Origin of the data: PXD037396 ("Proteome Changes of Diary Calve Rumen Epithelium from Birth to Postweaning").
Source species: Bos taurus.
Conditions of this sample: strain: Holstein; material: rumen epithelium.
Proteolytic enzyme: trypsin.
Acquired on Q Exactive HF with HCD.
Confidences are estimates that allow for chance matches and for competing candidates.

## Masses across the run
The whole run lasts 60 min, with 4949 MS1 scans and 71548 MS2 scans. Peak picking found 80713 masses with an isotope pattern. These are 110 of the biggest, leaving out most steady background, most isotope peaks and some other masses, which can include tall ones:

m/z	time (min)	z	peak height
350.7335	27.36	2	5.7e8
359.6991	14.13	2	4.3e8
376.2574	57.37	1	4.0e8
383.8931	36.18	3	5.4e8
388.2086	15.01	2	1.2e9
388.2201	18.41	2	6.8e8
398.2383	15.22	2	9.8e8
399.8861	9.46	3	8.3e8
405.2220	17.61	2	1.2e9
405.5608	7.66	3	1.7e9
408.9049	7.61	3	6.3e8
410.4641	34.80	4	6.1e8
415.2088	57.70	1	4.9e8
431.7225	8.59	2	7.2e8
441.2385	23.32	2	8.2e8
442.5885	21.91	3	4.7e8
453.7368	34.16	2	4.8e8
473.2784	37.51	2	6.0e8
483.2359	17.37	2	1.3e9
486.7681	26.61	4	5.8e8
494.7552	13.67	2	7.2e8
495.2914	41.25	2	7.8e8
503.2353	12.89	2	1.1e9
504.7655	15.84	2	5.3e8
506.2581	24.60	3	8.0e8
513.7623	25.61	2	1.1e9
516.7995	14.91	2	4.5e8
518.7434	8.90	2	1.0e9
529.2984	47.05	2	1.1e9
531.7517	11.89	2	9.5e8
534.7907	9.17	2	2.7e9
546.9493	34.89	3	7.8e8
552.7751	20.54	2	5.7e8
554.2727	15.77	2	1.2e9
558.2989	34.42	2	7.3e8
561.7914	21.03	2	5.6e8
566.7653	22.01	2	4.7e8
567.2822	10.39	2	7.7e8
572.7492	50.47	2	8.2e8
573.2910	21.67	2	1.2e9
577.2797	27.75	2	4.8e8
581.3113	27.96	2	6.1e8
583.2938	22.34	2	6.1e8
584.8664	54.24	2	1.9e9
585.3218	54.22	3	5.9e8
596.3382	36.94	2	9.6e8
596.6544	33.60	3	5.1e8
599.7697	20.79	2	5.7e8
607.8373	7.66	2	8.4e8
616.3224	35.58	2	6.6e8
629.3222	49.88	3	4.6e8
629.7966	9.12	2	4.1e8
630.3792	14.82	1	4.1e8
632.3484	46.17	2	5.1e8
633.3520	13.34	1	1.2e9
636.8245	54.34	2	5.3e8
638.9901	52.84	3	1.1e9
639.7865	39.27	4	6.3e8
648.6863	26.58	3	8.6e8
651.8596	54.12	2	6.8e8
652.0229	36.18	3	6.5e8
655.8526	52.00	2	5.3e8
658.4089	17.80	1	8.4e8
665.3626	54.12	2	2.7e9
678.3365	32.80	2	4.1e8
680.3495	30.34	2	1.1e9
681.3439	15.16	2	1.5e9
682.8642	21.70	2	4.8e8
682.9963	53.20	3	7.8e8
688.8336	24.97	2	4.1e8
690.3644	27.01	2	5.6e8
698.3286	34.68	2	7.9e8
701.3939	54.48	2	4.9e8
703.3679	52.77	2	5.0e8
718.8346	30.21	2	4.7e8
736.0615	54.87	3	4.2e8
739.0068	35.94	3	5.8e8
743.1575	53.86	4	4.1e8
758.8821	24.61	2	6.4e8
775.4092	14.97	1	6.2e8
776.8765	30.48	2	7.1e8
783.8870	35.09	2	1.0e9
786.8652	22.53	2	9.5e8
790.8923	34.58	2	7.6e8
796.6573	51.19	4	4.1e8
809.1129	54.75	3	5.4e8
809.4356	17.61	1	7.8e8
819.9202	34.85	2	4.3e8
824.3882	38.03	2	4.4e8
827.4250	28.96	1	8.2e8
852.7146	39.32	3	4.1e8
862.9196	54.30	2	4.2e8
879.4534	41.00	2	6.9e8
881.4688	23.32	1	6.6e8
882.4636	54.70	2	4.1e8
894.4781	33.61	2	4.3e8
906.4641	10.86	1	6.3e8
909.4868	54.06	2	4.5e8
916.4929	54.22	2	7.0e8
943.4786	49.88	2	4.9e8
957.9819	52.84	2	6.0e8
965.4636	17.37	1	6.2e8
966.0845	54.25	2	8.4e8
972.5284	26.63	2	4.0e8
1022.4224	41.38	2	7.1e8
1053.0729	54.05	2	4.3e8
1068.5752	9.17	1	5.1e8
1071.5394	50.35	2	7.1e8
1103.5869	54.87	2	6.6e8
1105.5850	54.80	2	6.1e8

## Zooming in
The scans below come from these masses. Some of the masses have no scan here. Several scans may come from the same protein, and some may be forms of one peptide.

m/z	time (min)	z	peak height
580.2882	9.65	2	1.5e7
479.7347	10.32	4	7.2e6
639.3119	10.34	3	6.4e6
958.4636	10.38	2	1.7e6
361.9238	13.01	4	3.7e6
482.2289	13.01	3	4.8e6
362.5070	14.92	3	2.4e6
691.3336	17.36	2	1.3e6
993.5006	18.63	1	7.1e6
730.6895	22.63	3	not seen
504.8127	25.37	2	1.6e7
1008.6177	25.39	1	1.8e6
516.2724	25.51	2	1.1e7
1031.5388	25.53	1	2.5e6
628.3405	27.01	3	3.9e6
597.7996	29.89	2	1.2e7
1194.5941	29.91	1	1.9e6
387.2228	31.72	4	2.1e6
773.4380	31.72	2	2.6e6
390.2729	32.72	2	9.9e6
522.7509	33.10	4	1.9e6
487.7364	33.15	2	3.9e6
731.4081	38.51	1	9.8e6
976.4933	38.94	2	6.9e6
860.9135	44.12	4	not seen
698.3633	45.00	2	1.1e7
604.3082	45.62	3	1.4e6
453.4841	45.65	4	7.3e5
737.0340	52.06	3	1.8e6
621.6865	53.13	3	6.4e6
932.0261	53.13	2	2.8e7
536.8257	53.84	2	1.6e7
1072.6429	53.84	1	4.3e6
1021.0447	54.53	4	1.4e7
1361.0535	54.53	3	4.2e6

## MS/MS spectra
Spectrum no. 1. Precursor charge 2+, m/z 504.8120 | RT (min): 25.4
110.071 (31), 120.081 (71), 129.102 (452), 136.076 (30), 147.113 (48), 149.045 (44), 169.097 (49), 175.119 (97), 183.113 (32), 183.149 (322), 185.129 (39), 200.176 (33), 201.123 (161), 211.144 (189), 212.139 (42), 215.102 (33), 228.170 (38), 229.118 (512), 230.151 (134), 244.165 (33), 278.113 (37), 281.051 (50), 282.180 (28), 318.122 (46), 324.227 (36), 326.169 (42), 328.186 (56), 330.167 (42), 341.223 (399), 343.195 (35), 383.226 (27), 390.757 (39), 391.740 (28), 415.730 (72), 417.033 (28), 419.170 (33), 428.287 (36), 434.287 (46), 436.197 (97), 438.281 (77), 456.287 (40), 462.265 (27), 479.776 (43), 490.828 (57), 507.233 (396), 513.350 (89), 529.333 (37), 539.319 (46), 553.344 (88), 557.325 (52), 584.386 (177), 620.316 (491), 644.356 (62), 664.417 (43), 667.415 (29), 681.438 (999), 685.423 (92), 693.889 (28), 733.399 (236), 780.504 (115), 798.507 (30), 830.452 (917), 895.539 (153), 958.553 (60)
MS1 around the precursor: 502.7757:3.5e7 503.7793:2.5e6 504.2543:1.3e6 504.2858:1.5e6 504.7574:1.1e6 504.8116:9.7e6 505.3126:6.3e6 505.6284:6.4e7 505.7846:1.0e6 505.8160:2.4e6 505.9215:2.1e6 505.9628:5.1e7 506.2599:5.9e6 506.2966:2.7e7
Peak annotations: 147.113 = y_1, 244.165 = y_2, 513.350 = y_4, 584.386 = y_5, 681.438 = y_6, 341.223 = y_6++, 780.504 = y_7, 390.757 = y_7++, 895.539 = y_8, 229.118 = b_2, 328.186 = b_3, 129.102 = y_1-H2O, 664.417 = y_6-NH3, 201.123 = a_2, 282.180 = int. PAL, 438.281 = int. PALR
Proposed sequence: IDVPALRPK, probability 99%

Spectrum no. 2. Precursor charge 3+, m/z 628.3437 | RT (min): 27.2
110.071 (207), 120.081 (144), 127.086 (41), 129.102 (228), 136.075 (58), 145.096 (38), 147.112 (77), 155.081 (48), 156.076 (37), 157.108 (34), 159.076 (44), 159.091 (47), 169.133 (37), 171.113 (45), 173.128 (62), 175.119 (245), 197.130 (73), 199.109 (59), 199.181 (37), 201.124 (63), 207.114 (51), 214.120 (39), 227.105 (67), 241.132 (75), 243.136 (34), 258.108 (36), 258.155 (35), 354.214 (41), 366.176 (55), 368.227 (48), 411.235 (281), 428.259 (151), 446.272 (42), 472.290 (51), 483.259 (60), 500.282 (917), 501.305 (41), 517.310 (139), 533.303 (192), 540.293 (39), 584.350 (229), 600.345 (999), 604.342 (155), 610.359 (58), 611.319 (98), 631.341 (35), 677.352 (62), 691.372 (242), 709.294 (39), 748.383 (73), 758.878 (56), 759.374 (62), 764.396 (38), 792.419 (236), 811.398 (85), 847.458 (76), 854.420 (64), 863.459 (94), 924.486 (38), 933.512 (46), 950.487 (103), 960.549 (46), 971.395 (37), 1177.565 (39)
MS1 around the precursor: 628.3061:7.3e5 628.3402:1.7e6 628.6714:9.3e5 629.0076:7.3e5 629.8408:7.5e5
Peak annotations: 175.119 = y_1, 446.272 = y_4, 533.303 = y_5, 604.342 = y_6, 691.372 = y_7, 792.419 = y_8, 863.459 = y_9, 950.487 = y_10, 933.512 = b_8, 157.108 = y_1-H2O, 428.259 = y_4-H2O, 120.081 = imm F
Proposed sequence: KLKPTMSFSATSASSLAR, probability 90%

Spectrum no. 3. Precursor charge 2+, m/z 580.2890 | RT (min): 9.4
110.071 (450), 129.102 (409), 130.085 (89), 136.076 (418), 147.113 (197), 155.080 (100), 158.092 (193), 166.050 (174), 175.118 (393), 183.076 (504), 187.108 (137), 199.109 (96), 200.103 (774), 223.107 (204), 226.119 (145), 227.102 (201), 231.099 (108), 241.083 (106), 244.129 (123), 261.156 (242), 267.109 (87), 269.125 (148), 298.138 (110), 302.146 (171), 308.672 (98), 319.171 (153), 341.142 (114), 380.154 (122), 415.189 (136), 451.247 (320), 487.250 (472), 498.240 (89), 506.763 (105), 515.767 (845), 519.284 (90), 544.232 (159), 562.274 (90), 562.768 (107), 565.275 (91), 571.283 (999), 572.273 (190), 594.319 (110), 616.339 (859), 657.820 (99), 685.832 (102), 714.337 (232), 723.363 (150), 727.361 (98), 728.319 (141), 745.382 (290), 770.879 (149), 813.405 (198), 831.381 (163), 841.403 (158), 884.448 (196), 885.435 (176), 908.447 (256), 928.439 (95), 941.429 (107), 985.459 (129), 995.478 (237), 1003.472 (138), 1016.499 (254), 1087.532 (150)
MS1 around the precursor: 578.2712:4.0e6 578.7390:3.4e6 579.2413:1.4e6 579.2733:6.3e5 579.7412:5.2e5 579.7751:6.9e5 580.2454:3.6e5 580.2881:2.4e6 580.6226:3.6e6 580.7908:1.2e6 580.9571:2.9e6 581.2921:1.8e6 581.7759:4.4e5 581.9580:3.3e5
Peak annotations: 175.118 = y_1, 319.171 = y_3, 519.284 = y_5, 616.339 = y_6, 308.672 = y_6++, 745.382 = y_7, 451.247 = y_8++, 515.767 = y_9++, 415.189 = b_3, 544.232 = b_4, 728.319 = b_6, 841.403 = b_7, 928.439 = b_8, 985.459 = b_9, 158.092 = y_1-NH3, 302.146 = y_3-NH3, 727.361 = y_7-H2O, 884.448 = y_8-NH3, 506.763 = y_9-H2O++, 241.083 = b_2-H2O, 231.099 = a_2, 813.405 = a_7, 571.283 = parent-H2O++, 199.109 = int. EP-CO, 227.102 = int. EP
Proposed sequence: EEREPSISGR, probability 99%
Looks chimeric with: AQLGGPEAGKSEQPENK (3+, m/z 580.62): 147.113 = y_1, 200.103 = b_2, 261.156 = y_2, 487.250 = y_4, 831.381 = y_7, 1016.499 = y_9, 1087.532 = y_10

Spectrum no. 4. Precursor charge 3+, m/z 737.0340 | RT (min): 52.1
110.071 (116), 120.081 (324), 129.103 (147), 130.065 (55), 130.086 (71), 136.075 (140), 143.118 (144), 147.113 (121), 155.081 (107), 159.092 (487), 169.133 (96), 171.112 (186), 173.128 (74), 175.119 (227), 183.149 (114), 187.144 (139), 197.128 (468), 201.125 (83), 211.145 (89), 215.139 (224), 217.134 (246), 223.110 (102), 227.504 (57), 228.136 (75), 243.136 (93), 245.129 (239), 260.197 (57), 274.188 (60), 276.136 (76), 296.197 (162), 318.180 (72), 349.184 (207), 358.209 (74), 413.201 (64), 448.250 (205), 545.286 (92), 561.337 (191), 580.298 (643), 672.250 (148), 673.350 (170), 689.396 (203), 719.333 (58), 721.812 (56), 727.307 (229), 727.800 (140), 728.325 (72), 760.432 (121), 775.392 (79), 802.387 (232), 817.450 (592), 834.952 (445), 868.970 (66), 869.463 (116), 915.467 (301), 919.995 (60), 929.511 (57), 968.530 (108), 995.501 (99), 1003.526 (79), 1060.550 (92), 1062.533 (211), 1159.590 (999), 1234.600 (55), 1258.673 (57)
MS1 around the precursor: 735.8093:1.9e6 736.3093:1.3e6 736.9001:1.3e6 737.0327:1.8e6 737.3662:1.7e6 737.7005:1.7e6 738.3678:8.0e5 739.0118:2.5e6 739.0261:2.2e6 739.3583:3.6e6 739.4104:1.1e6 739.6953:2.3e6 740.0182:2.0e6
Peak annotations: 175.119 = y_1, 349.184 = y_3, 448.250 = y_4, 561.337 = y_5, 689.396 = y_6, 760.432 = y_7, 817.450 = y_8, 1003.526 = y_9, 1060.550 = y_10, 1234.600 = y_12, 171.112 = b_2, 318.180 = b_3, 143.118 = a_2, 358.209 = int. FPL, 413.201 = int. PLSN[Deamidated], 120.081 = imm F, 159.092 = imm W
Proposed sequence: AVFPLSN[Deamidated]GTSSSGWGAQLVSSR, probability 85%

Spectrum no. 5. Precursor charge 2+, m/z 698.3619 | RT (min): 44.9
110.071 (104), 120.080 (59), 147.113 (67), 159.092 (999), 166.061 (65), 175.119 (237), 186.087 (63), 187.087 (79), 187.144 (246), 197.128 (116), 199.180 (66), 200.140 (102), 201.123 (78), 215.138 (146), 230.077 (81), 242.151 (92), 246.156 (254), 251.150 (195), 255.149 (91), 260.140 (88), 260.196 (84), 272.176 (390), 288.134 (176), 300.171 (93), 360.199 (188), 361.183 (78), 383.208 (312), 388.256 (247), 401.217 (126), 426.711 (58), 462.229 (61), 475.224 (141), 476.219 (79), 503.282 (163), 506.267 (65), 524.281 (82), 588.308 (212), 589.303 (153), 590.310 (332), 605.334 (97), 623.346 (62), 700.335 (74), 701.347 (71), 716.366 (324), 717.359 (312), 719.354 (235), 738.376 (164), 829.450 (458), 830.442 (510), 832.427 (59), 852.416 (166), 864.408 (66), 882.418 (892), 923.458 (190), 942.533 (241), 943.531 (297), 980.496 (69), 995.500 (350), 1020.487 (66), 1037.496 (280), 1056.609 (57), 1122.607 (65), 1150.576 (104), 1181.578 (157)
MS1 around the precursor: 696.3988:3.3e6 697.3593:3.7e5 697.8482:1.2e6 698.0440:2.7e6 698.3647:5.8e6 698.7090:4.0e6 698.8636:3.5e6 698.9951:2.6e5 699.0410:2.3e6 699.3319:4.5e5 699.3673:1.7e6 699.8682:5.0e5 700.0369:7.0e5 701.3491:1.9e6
Peak annotations: 147.113 = y_1, 260.196 = y_2, 388.256 = y_4, 503.282 = y_5, 590.310 = y_6, 719.354 = y_7, 882.418 = y_8, 995.500 = y_9, 1181.578 = y_10, 215.138 = b_2, 401.217 = b_3, 701.347 = y_7-H2O, 864.408 = y_8-H2O, 197.128 = b_2-H2O, 383.208 = b_3-H2O, 187.144 = a_2, 242.151 = int. GAL, 159.092 = imm W
Proposed sequence: ITWIYESN[Deamidated]GALK, probability 99%

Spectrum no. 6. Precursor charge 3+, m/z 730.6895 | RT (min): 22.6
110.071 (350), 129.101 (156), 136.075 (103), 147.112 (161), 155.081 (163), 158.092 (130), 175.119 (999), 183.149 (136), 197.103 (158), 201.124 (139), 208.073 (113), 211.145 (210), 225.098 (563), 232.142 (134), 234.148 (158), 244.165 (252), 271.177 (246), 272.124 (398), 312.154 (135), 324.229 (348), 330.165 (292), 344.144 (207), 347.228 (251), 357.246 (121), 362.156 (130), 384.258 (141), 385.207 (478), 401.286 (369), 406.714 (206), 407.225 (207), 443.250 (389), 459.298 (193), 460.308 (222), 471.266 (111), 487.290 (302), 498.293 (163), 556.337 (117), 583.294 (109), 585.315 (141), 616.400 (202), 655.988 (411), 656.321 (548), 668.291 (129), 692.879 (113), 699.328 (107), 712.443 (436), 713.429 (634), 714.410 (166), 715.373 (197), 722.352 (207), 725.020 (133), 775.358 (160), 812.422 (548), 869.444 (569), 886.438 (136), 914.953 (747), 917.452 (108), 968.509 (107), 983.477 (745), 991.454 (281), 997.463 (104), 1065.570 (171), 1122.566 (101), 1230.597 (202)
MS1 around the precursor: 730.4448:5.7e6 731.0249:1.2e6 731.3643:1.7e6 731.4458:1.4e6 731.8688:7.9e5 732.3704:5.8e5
Peak annotations: 175.119 = y_1, 692.879 = y_11++, 886.438 = y_14++, 914.953 = y_15++, 983.477 = y_16++, 655.988 = y_16+++, 225.098 = b_2, 362.156 = b_3, 668.291 = b_11++, 158.092 = y_1-NH3, 271.177 = y_2-NH3, 344.144 = b_3-H2O, 197.103 = a_2, 725.020 = parent-NH3+++, 110.071 = imm H, 136.075 = imm Y, 656.321 = y_16+++ isotope
Proposed sequence: SHHGEEERPEFVAYPHLR, probability 90%

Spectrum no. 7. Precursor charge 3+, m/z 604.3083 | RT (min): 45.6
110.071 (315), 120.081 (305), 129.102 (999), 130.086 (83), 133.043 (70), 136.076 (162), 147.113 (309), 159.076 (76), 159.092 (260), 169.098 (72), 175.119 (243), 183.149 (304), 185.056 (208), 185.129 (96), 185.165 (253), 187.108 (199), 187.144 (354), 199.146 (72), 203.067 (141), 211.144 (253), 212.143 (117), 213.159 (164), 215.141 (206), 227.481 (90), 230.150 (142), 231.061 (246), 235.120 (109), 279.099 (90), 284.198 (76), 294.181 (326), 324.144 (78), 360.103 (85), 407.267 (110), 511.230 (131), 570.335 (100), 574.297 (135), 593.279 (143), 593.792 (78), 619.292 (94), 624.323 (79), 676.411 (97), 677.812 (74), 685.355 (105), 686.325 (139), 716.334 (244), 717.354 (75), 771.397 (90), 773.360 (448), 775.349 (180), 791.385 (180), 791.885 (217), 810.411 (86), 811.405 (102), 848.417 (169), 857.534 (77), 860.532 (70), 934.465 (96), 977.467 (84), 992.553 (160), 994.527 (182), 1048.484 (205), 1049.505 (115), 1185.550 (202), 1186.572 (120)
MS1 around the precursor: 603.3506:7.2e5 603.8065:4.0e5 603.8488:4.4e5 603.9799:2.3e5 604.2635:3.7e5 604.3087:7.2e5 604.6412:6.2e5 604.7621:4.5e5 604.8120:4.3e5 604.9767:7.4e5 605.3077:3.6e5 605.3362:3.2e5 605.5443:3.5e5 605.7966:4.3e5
Peak annotations: 147.113 = y_1, 294.181 = y_2, 511.230 = y_4, 624.323 = y_5, 771.397 = y_6, 934.465 = y_7, 1048.484 = y_8, 1185.550 = y_9, 593.279 = y_9++, 686.325 = y_10++, 791.385 = y_12++, 230.150 = b_2, 129.102 = y_1-H2O, 130.086 = y_1-NH3, 677.812 = y_10-NH3++, 212.143 = b_2-H2O, 110.071 = imm H, 120.081 = imm F, 133.043 = imm C(cam), 136.076 = imm Y, 159.092 = imm W, 791.885 = y_12++ isotope
Proposed sequence: TKPLWHNYFLC[Carbamidomethyl]GFK, probability 99%
Looks chimeric with: DDEYDYLFK (2+, m/z 604.26): 231.061 = b_2, 360.103 = b_3, 407.267 = y_3, 685.355 = y_5, 848.417 = y_6, 977.467 = y_7

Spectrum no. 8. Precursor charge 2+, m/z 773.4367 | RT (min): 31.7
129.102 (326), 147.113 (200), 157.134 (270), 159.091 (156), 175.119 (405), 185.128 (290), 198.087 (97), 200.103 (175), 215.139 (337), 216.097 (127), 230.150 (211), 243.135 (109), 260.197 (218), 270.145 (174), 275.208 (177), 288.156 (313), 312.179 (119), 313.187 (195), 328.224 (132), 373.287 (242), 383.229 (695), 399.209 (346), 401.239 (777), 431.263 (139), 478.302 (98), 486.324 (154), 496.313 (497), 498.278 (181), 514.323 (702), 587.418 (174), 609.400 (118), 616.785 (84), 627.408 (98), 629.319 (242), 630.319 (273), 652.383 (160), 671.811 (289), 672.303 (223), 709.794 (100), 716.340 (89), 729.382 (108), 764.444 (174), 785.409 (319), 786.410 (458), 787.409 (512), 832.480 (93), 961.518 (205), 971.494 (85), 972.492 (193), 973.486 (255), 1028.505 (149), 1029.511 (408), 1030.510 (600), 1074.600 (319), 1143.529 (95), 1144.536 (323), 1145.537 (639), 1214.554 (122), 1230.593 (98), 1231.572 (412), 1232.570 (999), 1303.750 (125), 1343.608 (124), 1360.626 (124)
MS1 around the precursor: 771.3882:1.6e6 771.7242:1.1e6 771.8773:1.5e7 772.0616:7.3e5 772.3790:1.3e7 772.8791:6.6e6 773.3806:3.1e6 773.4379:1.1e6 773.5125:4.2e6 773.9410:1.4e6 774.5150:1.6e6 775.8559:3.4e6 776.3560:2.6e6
Peak annotations: 147.113 = y_1, 275.208 = y_2, 832.480 = y_7, 961.518 = y_8, 1074.600 = y_9, 1303.750 = y_11, 652.383 = y_11++, 243.135 = b_2, 129.102 = y_1-H2O, 215.139 = a_2, 764.444 = parent-H2O++
Proposed sequence: EITKLEEVLTDKK, probability 90%

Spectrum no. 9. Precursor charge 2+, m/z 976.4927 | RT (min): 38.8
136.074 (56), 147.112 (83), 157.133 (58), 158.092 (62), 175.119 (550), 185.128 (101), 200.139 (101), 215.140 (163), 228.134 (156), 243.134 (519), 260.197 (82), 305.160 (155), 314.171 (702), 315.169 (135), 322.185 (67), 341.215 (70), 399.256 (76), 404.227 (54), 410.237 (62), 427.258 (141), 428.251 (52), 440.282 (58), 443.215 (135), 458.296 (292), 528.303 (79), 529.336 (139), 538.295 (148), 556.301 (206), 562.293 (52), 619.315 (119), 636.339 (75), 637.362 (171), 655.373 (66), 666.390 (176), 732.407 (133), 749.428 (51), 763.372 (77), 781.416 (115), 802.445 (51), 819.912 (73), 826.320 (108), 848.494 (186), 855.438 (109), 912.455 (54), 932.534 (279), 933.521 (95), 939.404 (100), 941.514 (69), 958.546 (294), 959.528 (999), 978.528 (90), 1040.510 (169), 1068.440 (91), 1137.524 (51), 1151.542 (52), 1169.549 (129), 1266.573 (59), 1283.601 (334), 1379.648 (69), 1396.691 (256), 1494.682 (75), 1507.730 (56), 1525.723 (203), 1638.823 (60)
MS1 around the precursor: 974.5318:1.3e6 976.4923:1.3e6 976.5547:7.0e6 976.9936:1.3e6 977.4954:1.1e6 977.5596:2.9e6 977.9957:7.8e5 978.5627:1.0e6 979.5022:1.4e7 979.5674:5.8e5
Peak annotations: 147.112 = y_1, 260.197 = y_2, 458.296 = y_4, 529.336 = y_5, 666.390 = y_6, 781.416 = y_7, 1040.510 = y_9, 1169.549 = y_10, 1283.601 = y_11, 1396.691 = y_12, 1525.723 = y_13, 763.372 = y_13++, 1638.823 = y_14, 819.912 = y_14++, 855.438 = y_15++, 243.134 = b_2, 314.171 = b_3, 427.258 = b_4, 556.301 = b_5, 912.455 = b_8, 1494.682 = b_13, 440.282 = y_4-H2O, 1151.542 = y_10-H2O, 1266.573 = y_11-NH3, 1379.648 = y_12-NH3, 1507.730 = y_13-H2O, 538.295 = b_5-H2O, 215.140 = a_2, 528.303 = a_5, 157.133 = int. AL-CO, 185.128 = int. AL, 200.139 = int. LN-CO, 228.134 = int. LN, 443.215 = int. EALE
Proposed sequence: LEALELNEC[Carbamidomethyl]VDHAPTLK, probability 99%

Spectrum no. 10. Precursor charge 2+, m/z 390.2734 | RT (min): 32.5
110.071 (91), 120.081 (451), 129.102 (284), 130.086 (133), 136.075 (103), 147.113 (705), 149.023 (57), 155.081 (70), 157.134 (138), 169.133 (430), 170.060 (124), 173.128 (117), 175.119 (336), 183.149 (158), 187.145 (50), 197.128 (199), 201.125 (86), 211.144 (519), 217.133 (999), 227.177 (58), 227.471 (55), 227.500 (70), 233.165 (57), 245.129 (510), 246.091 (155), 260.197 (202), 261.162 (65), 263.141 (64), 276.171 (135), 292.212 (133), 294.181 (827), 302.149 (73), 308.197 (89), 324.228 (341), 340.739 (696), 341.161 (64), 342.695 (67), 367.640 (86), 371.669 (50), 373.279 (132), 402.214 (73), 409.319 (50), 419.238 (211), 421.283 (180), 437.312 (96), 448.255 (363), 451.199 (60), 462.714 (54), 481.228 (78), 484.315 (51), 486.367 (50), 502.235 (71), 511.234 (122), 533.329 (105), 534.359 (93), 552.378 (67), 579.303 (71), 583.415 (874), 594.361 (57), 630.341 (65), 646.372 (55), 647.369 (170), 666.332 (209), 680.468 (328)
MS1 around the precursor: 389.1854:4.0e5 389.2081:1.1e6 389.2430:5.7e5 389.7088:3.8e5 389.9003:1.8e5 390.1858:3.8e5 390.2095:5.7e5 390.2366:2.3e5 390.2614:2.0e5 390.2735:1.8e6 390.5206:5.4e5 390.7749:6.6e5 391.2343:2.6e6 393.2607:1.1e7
Peak annotations: 147.113 = y_1, 260.197 = y_2, 373.279 = y_3, 486.367 = y_4, 583.415 = y_5, 292.212 = y_5++, 680.468 = y_6, 340.739 = y_6++, 197.128 = b_2, 294.181 = b_3, 129.102 = y_1-H2O, 130.086 = y_1-NH3, 276.171 = b_3-H2O, 169.133 = a_2, 308.197 = int. PPL, 324.228 = int. PLI, 421.283 = int. PPLI, 437.312 = int. PLIL
Proposed sequence: VPPLILK, probability 99%

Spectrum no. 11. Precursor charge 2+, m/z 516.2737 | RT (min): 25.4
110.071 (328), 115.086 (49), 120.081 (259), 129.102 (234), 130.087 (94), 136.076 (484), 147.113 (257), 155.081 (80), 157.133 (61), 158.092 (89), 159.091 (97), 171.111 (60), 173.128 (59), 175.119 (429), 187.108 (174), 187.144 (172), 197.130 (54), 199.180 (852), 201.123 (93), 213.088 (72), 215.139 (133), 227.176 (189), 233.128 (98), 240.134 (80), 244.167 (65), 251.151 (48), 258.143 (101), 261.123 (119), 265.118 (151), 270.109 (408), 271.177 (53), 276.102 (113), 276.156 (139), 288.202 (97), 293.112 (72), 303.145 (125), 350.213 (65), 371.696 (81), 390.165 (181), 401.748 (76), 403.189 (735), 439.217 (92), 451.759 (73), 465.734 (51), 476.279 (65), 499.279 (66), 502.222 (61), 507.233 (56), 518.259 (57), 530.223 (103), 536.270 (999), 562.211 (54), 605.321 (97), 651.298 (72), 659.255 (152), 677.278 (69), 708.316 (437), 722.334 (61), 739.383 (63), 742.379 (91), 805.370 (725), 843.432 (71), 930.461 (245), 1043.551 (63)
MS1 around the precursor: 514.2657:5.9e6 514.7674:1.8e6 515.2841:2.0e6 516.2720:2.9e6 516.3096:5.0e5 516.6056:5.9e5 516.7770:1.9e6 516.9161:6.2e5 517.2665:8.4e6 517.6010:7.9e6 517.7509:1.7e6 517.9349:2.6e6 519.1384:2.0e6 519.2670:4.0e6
Peak annotations: 147.113 = y_1, 276.156 = y_2, 439.217 = y_3, 536.270 = y_4, 651.298 = y_5, 708.316 = y_6, 805.370 = y_7, 403.189 = y_7++, 227.176 = b_2, 129.102 = y_1-H2O, 130.087 = y_1-NH3, 258.143 = y_2-H2O, 518.259 = y_4-H2O, 199.180 = a_2, 155.081 = int. PG, 213.088 = int. DP, 233.128 = int. PY-CO, 261.123 = int. PY, 265.118 = int. YE-CO, 270.109 = int. PGD, 293.112 = int. YE, 390.165 = int. PYE, 530.223 = int. PGDPY, 136.076 = imm Y
Proposed sequence: LLPGDPYEK, probability 99%

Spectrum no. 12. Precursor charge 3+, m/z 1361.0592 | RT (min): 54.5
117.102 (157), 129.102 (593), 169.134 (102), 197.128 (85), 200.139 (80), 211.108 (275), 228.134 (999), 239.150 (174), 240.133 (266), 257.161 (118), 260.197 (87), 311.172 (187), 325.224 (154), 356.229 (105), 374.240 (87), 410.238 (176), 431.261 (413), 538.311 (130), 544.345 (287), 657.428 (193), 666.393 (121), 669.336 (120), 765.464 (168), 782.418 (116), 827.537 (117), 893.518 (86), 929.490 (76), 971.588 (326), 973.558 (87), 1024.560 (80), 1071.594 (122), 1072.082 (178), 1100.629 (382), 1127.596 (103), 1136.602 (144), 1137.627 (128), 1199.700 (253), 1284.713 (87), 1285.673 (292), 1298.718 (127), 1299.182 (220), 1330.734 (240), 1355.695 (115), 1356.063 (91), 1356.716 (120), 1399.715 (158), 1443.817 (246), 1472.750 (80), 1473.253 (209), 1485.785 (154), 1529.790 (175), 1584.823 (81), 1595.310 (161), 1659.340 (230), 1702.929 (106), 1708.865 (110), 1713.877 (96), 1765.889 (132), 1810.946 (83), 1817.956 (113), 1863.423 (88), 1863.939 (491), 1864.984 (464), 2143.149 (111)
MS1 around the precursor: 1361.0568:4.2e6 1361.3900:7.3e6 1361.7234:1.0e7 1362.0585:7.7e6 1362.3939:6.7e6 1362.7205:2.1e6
Peak annotations: 260.197 = y_2, 374.240 = y_3, 431.261 = y_4, 544.345 = y_5, 657.428 = y_6, 827.537 = y_8, 971.588 = y_10, 1100.629 = y_11, 1199.700 = y_12, 1330.734 = y_13, 1443.817 = y_14, 1702.929 = y_16, 1817.956 = y_17, 1071.594 = y_20++, 1355.695 = y_25++, 1472.750 = y_27++, 228.134 = b_2, 356.229 = b_3, 666.393 = b_6, 765.464 = b_7, 893.518 = b_8, 1024.560 = b_9, 1284.713 = b_11, 1485.785 = b_13, 1810.946 = b_16, 129.102 = y_1-H2O, 1127.596 = y_21-NH3++, 211.108 = b_2-NH3, 200.139 = a_2, 169.134 = int. PV-CO, 197.128 = int. PV, 257.161 = int. QK, 311.172 = int. PVN, 325.224 = int. KPV, 410.238 = int. PVNV, 669.336 = int. PVNVQM, 1473.253 = y_27++ isotope
Proposed sequence: VQKPVNVQMLFSNPLDEPVKDC[Carbamidomethyl]VLMVEGSGLLLGNLK, probability 99%

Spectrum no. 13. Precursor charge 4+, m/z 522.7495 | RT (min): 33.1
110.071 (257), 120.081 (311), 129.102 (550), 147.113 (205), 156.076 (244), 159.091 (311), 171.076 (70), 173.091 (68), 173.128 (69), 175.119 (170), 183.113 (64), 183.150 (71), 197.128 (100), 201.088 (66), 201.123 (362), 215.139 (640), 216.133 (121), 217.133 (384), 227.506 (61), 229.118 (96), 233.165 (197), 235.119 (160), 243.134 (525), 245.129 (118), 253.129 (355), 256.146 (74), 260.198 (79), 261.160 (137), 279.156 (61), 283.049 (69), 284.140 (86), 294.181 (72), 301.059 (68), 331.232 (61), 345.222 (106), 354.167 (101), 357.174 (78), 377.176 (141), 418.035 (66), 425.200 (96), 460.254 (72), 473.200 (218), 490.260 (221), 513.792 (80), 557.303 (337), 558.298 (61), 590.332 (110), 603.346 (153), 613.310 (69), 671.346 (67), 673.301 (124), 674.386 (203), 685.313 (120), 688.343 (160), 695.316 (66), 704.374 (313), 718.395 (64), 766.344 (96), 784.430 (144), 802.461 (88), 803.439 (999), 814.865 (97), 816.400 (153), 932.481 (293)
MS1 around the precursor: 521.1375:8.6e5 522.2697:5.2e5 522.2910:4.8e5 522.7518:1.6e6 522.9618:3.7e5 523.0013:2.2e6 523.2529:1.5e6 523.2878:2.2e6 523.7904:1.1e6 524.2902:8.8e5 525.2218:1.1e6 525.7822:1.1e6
Peak annotations: 156.076 = y_1, 253.129 = y_2, 673.301 = y_12++, 766.344 = y_13++, 814.865 = y_14++, 216.133 = b_2, 460.254 = b_4, 557.303 = b_5, 279.156 = b_5++, 235.119 = y_2-H2O, 110.071 = imm H, 120.081 = imm F, 159.091 = imm W
Proposed sequence: SKPFPWGDGNHTLFHNPH, probability 85%

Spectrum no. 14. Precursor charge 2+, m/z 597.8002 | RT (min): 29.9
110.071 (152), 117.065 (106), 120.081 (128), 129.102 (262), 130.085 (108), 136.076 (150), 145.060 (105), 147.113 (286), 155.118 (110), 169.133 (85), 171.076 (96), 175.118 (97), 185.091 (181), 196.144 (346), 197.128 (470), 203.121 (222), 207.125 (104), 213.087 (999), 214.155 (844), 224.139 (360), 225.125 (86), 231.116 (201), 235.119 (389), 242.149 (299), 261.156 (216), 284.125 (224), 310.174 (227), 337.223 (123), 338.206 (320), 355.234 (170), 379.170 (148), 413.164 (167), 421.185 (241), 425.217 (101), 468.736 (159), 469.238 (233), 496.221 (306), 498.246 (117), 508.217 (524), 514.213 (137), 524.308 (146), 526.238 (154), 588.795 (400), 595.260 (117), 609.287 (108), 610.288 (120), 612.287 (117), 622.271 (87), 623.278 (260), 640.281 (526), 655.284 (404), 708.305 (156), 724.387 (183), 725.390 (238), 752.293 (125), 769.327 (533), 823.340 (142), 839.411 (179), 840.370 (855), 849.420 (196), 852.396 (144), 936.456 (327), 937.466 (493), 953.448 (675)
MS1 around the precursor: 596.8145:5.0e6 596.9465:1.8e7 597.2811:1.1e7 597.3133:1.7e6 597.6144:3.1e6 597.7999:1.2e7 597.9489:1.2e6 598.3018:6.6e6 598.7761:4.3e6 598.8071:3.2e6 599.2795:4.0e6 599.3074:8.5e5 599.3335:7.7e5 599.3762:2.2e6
Peak annotations: 147.113 = y_1, 261.156 = y_2, 421.185 = y_3, 508.217 = y_4, 655.284 = y_5, 769.327 = y_6, 840.370 = y_7, 953.448 = y_8, 242.149 = b_2, 355.234 = b_3, 129.102 = y_1-H2O, 130.085 = y_1-NH3, 823.340 = y_7-NH3, 224.139 = b_2-H2O, 225.125 = b_2-NH3, 337.223 = b_3-H2O, 338.206 = b_3-NH3, 214.155 = a_2, 588.795 = parent-H2O++, 120.081 = imm F
Proposed sequence: QLLANFSC[Carbamidomethyl]NK, probability 99%

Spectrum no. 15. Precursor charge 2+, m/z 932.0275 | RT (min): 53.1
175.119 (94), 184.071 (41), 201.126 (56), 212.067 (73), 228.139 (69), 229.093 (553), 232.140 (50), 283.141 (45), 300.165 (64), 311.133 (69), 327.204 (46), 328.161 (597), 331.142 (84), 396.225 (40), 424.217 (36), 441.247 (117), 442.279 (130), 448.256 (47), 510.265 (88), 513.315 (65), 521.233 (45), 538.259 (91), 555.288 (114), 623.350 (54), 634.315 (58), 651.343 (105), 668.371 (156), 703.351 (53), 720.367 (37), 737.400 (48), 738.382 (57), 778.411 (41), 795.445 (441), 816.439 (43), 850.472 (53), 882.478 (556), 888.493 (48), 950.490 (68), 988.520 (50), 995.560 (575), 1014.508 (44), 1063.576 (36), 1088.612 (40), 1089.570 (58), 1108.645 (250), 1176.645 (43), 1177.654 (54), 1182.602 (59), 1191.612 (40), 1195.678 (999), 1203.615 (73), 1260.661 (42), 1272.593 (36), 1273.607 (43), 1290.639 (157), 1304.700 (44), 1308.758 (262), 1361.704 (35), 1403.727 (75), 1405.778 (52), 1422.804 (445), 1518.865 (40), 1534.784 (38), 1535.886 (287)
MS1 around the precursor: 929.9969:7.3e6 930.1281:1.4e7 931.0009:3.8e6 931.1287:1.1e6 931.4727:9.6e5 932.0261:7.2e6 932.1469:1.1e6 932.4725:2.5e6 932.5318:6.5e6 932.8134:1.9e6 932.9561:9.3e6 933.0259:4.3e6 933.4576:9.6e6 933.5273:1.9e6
Peak annotations: 175.119 = y_1, 232.140 = y_2, 442.279 = y_4, 513.315 = y_5, 795.445 = y_8, 882.478 = y_9, 995.560 = y_10, 1108.645 = y_11, 1195.678 = y_12, 1308.758 = y_13, 1422.804 = y_14, 1535.886 = y_15, 229.093 = b_2, 328.161 = b_3, 441.247 = b_4, 555.288 = b_5, 668.371 = b_6, 1405.778 = y_14-NH3, 1518.865 = y_15-NH3, 212.067 = b_2-NH3, 311.133 = b_3-NH3, 424.217 = b_4-NH3, 538.259 = b_5-NH3, 651.343 = b_6-NH3, 737.400 = b_7-H2O, 738.382 = b_7-NH3, 850.472 = b_8-H2O, 300.165 = a_3, 283.141 = int. PAN, 327.204 = int. NVL, 396.225 = int. NAPI
Proposed sequence: NNVLNISILSPANAPIGR, probability 99%
Looks chimeric with: LGLEVGRPEGSSPGPTGDSLTLELWAR (3+, m/z 932.15): 888.493 = y_7, 1088.612 = y_9, 1182.602 = b_12, 1260.661 = y_11, 1361.704 = y_12, 1534.784 = b_16

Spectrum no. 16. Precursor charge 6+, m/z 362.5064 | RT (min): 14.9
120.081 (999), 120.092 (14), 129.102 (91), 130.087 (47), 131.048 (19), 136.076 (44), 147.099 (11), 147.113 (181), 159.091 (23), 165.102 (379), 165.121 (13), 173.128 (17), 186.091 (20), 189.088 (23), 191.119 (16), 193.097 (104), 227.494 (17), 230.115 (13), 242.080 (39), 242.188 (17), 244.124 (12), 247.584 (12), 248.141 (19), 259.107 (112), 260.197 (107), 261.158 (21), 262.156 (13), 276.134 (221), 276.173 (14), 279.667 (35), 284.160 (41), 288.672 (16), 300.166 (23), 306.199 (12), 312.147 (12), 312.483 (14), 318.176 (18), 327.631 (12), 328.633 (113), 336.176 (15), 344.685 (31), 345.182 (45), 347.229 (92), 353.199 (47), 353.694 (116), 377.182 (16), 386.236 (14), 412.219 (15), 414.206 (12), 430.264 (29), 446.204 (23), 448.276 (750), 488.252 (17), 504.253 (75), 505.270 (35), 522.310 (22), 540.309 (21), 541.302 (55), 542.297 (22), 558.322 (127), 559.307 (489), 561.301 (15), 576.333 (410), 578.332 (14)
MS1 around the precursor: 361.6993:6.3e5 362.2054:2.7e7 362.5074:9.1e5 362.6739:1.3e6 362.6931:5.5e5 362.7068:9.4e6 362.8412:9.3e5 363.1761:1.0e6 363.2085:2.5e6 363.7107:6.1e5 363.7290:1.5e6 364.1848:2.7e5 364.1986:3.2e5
Peak annotations: none made
Proposed sequence: unknown

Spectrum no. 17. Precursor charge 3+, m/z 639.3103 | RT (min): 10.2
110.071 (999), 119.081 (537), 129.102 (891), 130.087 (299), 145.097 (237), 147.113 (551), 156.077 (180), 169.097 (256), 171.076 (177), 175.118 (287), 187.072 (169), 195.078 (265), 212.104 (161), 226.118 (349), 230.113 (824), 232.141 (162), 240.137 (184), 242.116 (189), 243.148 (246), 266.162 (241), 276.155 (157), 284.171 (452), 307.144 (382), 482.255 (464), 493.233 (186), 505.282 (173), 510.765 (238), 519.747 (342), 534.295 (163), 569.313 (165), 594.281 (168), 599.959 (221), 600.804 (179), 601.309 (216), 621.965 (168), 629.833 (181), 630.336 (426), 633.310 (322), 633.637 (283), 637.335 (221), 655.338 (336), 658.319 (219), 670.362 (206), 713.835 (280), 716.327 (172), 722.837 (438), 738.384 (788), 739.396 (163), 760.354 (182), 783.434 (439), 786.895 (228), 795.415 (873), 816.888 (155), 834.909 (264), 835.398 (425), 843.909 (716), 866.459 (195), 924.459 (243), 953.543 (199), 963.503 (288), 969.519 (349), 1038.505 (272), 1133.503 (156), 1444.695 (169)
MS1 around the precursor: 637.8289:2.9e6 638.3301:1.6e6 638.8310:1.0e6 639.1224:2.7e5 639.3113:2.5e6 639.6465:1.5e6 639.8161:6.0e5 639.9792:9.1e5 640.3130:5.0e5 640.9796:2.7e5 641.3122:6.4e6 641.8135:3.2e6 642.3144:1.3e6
Peak annotations: 147.113 = y_1, 284.171 = y_2, 655.338 = y_5, 783.434 = y_6, 953.543 = y_8, 600.804 = y_10++, 658.319 = y_11++, 1444.695 = y_12, 722.837 = y_12++, 786.895 = y_13++, 843.909 = y_14++, 230.113 = b_2, 716.327 = b_6, 1133.503 = b_10, 816.888 = b_14++, 129.102 = y_1-H2O, 130.087 = y_1-NH3, 266.162 = y_2-H2O, 637.335 = y_5-H2O, 713.835 = y_12-H2O++, 834.909 = y_14-H2O++, 835.398 = y_14-NH3++, 212.104 = b_2-H2O, 633.310 = parent-H2O+++, 633.637 = parent-NH3+++, 110.071 = imm H, 601.309 = y_10++ isotope
Proposed sequence: TQNKEDC[Carbamidomethyl]SGLKEELHK, probability 99%

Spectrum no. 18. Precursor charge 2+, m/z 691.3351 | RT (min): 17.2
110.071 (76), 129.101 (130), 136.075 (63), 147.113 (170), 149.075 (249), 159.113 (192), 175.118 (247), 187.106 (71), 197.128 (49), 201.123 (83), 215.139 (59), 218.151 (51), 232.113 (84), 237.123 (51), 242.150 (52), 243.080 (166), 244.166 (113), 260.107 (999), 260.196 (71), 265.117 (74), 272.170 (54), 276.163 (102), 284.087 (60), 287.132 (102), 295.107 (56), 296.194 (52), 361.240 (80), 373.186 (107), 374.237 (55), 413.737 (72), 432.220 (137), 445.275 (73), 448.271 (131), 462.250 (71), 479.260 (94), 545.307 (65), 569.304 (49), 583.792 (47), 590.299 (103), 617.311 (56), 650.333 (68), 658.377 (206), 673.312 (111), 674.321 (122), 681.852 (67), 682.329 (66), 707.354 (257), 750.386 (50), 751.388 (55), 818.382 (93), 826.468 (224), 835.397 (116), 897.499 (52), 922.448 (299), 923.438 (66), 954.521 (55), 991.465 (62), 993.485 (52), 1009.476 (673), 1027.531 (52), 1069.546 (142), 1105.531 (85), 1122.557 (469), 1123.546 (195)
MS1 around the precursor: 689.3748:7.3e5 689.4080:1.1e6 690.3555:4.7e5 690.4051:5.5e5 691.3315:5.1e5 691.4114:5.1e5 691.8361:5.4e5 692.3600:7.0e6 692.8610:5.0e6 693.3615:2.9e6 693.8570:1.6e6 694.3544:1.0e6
Peak annotations: 147.113 = y_1, 260.196 = y_2, 361.240 = y_3, 448.271 = y_4, 650.333 = y_6, 707.354 = y_7, 922.448 = y_9, 1009.476 = y_10, 1122.557 = y_11, 260.107 = b_2, 373.186 = b_3, 129.101 = y_1-H2O, 818.382 = y_8-NH3, 991.465 = y_10-H2O, 1105.531 = y_11-NH3, 617.311 = y_12-NH3++, 243.080 = b_2-NH3, 232.113 = a_2, 682.329 = parent-H2O++, 197.128 = int. TL-H2O, 201.123 = int. IS, 215.139 = int. TL, 242.150 = int. QI
Proposed sequence: MQISSQGSDSTLK, probability 99%

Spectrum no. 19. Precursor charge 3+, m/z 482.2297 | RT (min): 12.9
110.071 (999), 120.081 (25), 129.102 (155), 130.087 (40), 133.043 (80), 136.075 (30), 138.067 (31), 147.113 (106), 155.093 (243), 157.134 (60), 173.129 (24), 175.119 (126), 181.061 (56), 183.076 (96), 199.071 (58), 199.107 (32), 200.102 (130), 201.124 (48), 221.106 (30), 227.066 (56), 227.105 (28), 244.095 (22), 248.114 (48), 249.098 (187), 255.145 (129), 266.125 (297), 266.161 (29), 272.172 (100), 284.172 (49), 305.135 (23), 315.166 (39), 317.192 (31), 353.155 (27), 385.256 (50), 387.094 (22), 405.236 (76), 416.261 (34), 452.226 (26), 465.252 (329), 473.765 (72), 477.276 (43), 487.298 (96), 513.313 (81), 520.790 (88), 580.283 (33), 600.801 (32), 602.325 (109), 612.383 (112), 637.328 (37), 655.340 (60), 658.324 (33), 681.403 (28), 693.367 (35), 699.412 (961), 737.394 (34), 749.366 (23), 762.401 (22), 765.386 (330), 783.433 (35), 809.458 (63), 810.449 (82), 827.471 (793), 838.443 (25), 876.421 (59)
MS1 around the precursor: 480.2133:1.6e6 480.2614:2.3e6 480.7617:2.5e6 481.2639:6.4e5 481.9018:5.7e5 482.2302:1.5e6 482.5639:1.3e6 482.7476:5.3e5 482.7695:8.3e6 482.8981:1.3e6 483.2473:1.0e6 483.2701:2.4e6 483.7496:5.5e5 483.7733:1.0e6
Relative to scan 17, the neutral mass is about 471.24 Da lighter. Shared peaks include that scan's y_1, y_2, y_5, y_6, y_10++ and y_11++.
Peak annotations: 147.113 = y_1, 284.172 = y_2, 655.340 = y_5, 783.433 = y_6, 477.276 = y_8++, 520.790 = y_9++, 600.801 = y_10++, 658.324 = y_11++, 129.102 = y_1-H2O, 130.087 = y_1-NH3, 266.161 = y_2-H2O, 637.328 = y_5-H2O, 227.066 = b_2-H2O, 387.094 = b_3-H2O, 110.071 = imm H, 133.043 = imm C(cam)
Proposed sequence: EDC[Carbamidomethyl]SGLKEELHK, probability 99%
Looks chimeric with: HQSVQLPR (2+, m/z 482.77): 175.119 = y_1, 266.125 = b_2, 272.172 = y_2, 353.155 = b_3, 385.256 = y_3, 452.226 = b_4, 513.313 = y_4, 580.283 = b_5, 612.383 = y_5, 693.367 = b_6, 699.412 = y_6, 827.471 = y_7

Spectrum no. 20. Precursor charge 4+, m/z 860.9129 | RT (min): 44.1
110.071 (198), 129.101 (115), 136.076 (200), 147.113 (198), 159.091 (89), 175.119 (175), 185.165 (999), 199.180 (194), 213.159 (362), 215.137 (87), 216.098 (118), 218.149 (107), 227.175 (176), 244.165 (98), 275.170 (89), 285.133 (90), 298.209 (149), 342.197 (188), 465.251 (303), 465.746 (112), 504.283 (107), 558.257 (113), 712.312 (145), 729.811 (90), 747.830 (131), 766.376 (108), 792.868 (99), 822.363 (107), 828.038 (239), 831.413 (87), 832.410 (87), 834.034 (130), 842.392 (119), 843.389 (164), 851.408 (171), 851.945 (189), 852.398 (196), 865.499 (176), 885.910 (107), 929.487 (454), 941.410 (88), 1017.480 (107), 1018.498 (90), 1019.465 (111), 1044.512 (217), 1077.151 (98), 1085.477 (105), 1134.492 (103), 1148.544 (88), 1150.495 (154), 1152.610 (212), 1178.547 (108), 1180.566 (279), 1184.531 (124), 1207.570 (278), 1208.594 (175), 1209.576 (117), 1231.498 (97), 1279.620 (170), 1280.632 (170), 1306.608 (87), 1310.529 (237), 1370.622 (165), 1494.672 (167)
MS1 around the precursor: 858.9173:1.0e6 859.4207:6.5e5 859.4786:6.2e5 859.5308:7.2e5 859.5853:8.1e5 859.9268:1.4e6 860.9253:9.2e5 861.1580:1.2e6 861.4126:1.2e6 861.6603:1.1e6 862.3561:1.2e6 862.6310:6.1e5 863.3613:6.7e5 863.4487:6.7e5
Peak annotations: 147.113 = y_1, 929.487 = y_8, 465.251 = y_8++, 1044.512 = y_9, 1207.570 = y_10, 1370.622 = y_11, 792.868 = y_13++, 842.392 = y_14++, 885.910 = y_15++, 213.159 = b_2, 129.101 = y_1-H2O, 185.165 = a_2, 110.071 = imm H, 136.076 = imm Y
Proposed sequence: VITNFNSAHDTDQNLSVDVYYDPLGRPM[Oxidation]DK, probability 90%

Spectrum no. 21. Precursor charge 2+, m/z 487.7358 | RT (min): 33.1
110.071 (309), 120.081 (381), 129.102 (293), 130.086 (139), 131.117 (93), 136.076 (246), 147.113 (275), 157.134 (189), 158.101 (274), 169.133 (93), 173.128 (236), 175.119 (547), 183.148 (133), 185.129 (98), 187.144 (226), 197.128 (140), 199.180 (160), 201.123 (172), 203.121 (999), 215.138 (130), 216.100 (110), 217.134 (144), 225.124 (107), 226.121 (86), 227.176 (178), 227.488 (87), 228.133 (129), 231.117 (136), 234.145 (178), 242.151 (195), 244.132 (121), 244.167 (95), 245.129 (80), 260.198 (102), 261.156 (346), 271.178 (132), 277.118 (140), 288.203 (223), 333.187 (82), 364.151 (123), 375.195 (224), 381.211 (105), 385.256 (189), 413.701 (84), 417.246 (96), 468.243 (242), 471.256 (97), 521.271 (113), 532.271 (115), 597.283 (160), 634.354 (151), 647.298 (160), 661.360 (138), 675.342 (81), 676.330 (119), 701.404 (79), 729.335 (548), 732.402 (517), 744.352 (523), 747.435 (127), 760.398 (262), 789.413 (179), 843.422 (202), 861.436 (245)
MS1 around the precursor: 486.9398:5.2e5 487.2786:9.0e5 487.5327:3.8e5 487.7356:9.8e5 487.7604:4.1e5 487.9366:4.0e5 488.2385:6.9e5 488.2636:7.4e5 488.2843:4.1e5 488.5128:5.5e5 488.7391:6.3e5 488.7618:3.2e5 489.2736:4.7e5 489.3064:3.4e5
Peak annotations: 147.113 = y_1, 234.145 = y_2, 381.211 = y_3, 468.243 = y_4, 597.283 = y_5, 744.352 = y_6, 843.422 = y_7, 231.117 = b_2, 129.102 = y_1-H2O, 130.086 = y_1-NH3, 413.701 = y_7-NH3++, 203.121 = a_2, 364.151 = int. FES, 120.081 = imm F
Proposed sequence: MVFESFSK, probability 99%

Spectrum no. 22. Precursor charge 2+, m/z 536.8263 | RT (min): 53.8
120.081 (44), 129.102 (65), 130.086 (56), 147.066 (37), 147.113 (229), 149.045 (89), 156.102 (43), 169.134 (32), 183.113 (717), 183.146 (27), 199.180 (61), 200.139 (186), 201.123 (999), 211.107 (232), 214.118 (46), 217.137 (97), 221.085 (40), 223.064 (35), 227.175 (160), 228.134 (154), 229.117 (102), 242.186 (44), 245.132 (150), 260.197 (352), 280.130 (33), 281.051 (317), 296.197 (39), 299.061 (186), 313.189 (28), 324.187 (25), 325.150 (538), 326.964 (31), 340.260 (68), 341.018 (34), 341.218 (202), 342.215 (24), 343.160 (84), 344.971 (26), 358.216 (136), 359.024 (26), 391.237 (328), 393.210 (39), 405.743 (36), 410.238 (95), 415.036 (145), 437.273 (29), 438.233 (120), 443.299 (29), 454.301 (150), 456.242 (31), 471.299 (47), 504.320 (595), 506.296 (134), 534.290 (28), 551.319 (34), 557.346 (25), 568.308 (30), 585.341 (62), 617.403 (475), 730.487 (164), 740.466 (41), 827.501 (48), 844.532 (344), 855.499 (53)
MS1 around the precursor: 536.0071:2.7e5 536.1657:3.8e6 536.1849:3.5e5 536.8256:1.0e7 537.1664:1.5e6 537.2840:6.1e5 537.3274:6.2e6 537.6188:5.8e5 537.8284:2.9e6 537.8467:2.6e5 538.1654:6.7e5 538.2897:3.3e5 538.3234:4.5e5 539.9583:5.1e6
Peak annotations: 147.113 = y_1, 260.197 = y_2, 391.237 = y_3, 504.320 = y_4, 617.403 = y_5, 730.487 = y_6, 844.532 = y_7, 229.117 = b_2, 343.160 = b_3, 456.242 = b_4, 129.102 = y_1-H2O, 130.086 = y_1-NH3, 242.186 = y_2-H2O, 827.501 = y_7-NH3, 211.107 = b_2-H2O, 325.150 = b_3-H2O, 438.233 = b_4-H2O, 551.319 = b_5-H2O, 201.123 = a_2, 199.180 = int. LI-CO, 200.139 = int. NL-CO, 214.118 = int. VN, 217.137 = int. LM-CO, 227.175 = int. LI, 228.134 = int. NL, 245.132 = int. LM, 340.260 = int. LIL, 341.218 = int. NLI, 358.216 = int. ILM, 454.301 = int. NLIL, 471.299 = int. LILM
Proposed sequence: EVNLILMLK, probability 99%

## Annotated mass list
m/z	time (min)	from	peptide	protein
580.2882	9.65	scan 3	EEREPSISGR	TGM3
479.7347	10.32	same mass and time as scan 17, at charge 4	TQNKEDC[Carbamidomethyl]SGLKEELHK	Glutathione-dependent dehydroascorbate reductase (E1BJ08)
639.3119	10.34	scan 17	TQNKEDC[Carbamidomethyl]SGLKEELHK	Glutathione-dependent dehydroascorbate reductase (E1BJ08)
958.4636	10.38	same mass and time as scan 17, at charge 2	TQNKEDC[Carbamidomethyl]SGLKEELHK	Glutathione-dependent dehydroascorbate reductase (E1BJ08)
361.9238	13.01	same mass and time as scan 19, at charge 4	EDC[Carbamidomethyl]SGLKEELHK	Glutathione-dependent dehydroascorbate reductase (E1BJ08)
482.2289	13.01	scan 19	EDC[Carbamidomethyl]SGLKEELHK	Glutathione-dependent dehydroascorbate reductase (E1BJ08)
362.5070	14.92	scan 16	unknown	-
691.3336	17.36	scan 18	MQISSQGSDSTLK	TGM3
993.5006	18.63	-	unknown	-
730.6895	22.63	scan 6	SHHGEEERPEFVAYPHLR	COX6A1
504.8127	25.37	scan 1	IDVPALRPK	TGM3
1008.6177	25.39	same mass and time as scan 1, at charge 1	IDVPALRPK	TGM3
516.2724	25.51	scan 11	LLPGDPYEK	Glutathione-dependent dehydroascorbate reductase (E1BJ08)
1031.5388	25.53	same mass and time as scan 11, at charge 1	LLPGDPYEK	Glutathione-dependent dehydroascorbate reductase (E1BJ08)
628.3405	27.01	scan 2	KLKPTMSFSATSASSLAR	TGM3
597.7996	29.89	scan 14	QLLANFSC[Carbamidomethyl]NK	TGM3
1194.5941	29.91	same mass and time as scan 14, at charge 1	QLLANFSC[Carbamidomethyl]NK	TGM3
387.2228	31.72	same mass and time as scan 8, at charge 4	EITKLEEVLTDKK	Glutathione-dependent dehydroascorbate reductase (E1BJ08)
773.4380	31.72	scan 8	EITKLEEVLTDKK	Glutathione-dependent dehydroascorbate reductase (E1BJ08)
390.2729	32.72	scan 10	VPPLILK	Glutathione-dependent dehydroascorbate reductase (E1BJ08)
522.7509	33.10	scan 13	SKPFPWGDGNHTLFHNPH	COX6A1
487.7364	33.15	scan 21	MVFESFSK	Glutathione-dependent dehydroascorbate reductase (E1BJ08)
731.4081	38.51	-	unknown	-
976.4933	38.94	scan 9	LEALELNEC[Carbamidomethyl]VDHAPTLK	Glutathione-dependent dehydroascorbate reductase (E1BJ08)
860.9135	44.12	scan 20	VITNFNSAHDTDQNLSVDVYYDPLGRPM[Oxidation]DK	TGM3
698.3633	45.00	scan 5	ITWIYESN[Deamidated]GALK	TGM3
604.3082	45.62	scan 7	TKPLWHNYFLC[Carbamidomethyl]GFK	GALK2
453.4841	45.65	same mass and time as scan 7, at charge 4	TKPLWHNYFLC[Carbamidomethyl]GFK	GALK2
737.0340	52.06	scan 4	AVFPLSN[Deamidated]GTSSSGWGAQLVSSR	TGM3
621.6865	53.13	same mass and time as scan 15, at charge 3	NNVLNISILSPANAPIGR	TGM3
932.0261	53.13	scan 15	NNVLNISILSPANAPIGR	TGM3
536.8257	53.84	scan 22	EVNLILMLK	TGM3
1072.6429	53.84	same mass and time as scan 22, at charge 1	EVNLILMLK	TGM3
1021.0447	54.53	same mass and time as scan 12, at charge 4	VQKPVNVQMLFSNPLDEPVKDC[Carbamidomethyl]VLMVEGSGLLLGNLK	TGM3
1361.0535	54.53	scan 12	VQKPVNVQMLFSNPLDEPVKDC[Carbamidomethyl]VLMVEGSGLLLGNLK	TGM3

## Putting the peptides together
- Scans 1, 2, 3, 4, 5, 12, 14, 15, 18, 20 and 22: 11 peptides of Protein-glutamine gamma-glutamyltransferase E (TGM3, A6QP57). These scans cover residues 70-109, 114-126, 292-321, 397-408, 457-484, 496-504, 605-650 and 668-677 of its 691 residues.
- Scans 6 and 13: 2 peptides of Cytochrome c oxidase subunit 6A1, mitochondrial (COX6A1, P13182). These scans cover residues 61-78 and 81-98 of its 109 residues.
- Scans 8, 9, 10, 11, 17, 19 and 21: 7 peptides of Glutathione-dependent dehydroascorbate reductase (LOC785216, E1BJ08). These scans cover residues 205-213, 218-225, 240-251, 454-460, 464-492 and 515-531 of its 572 residues.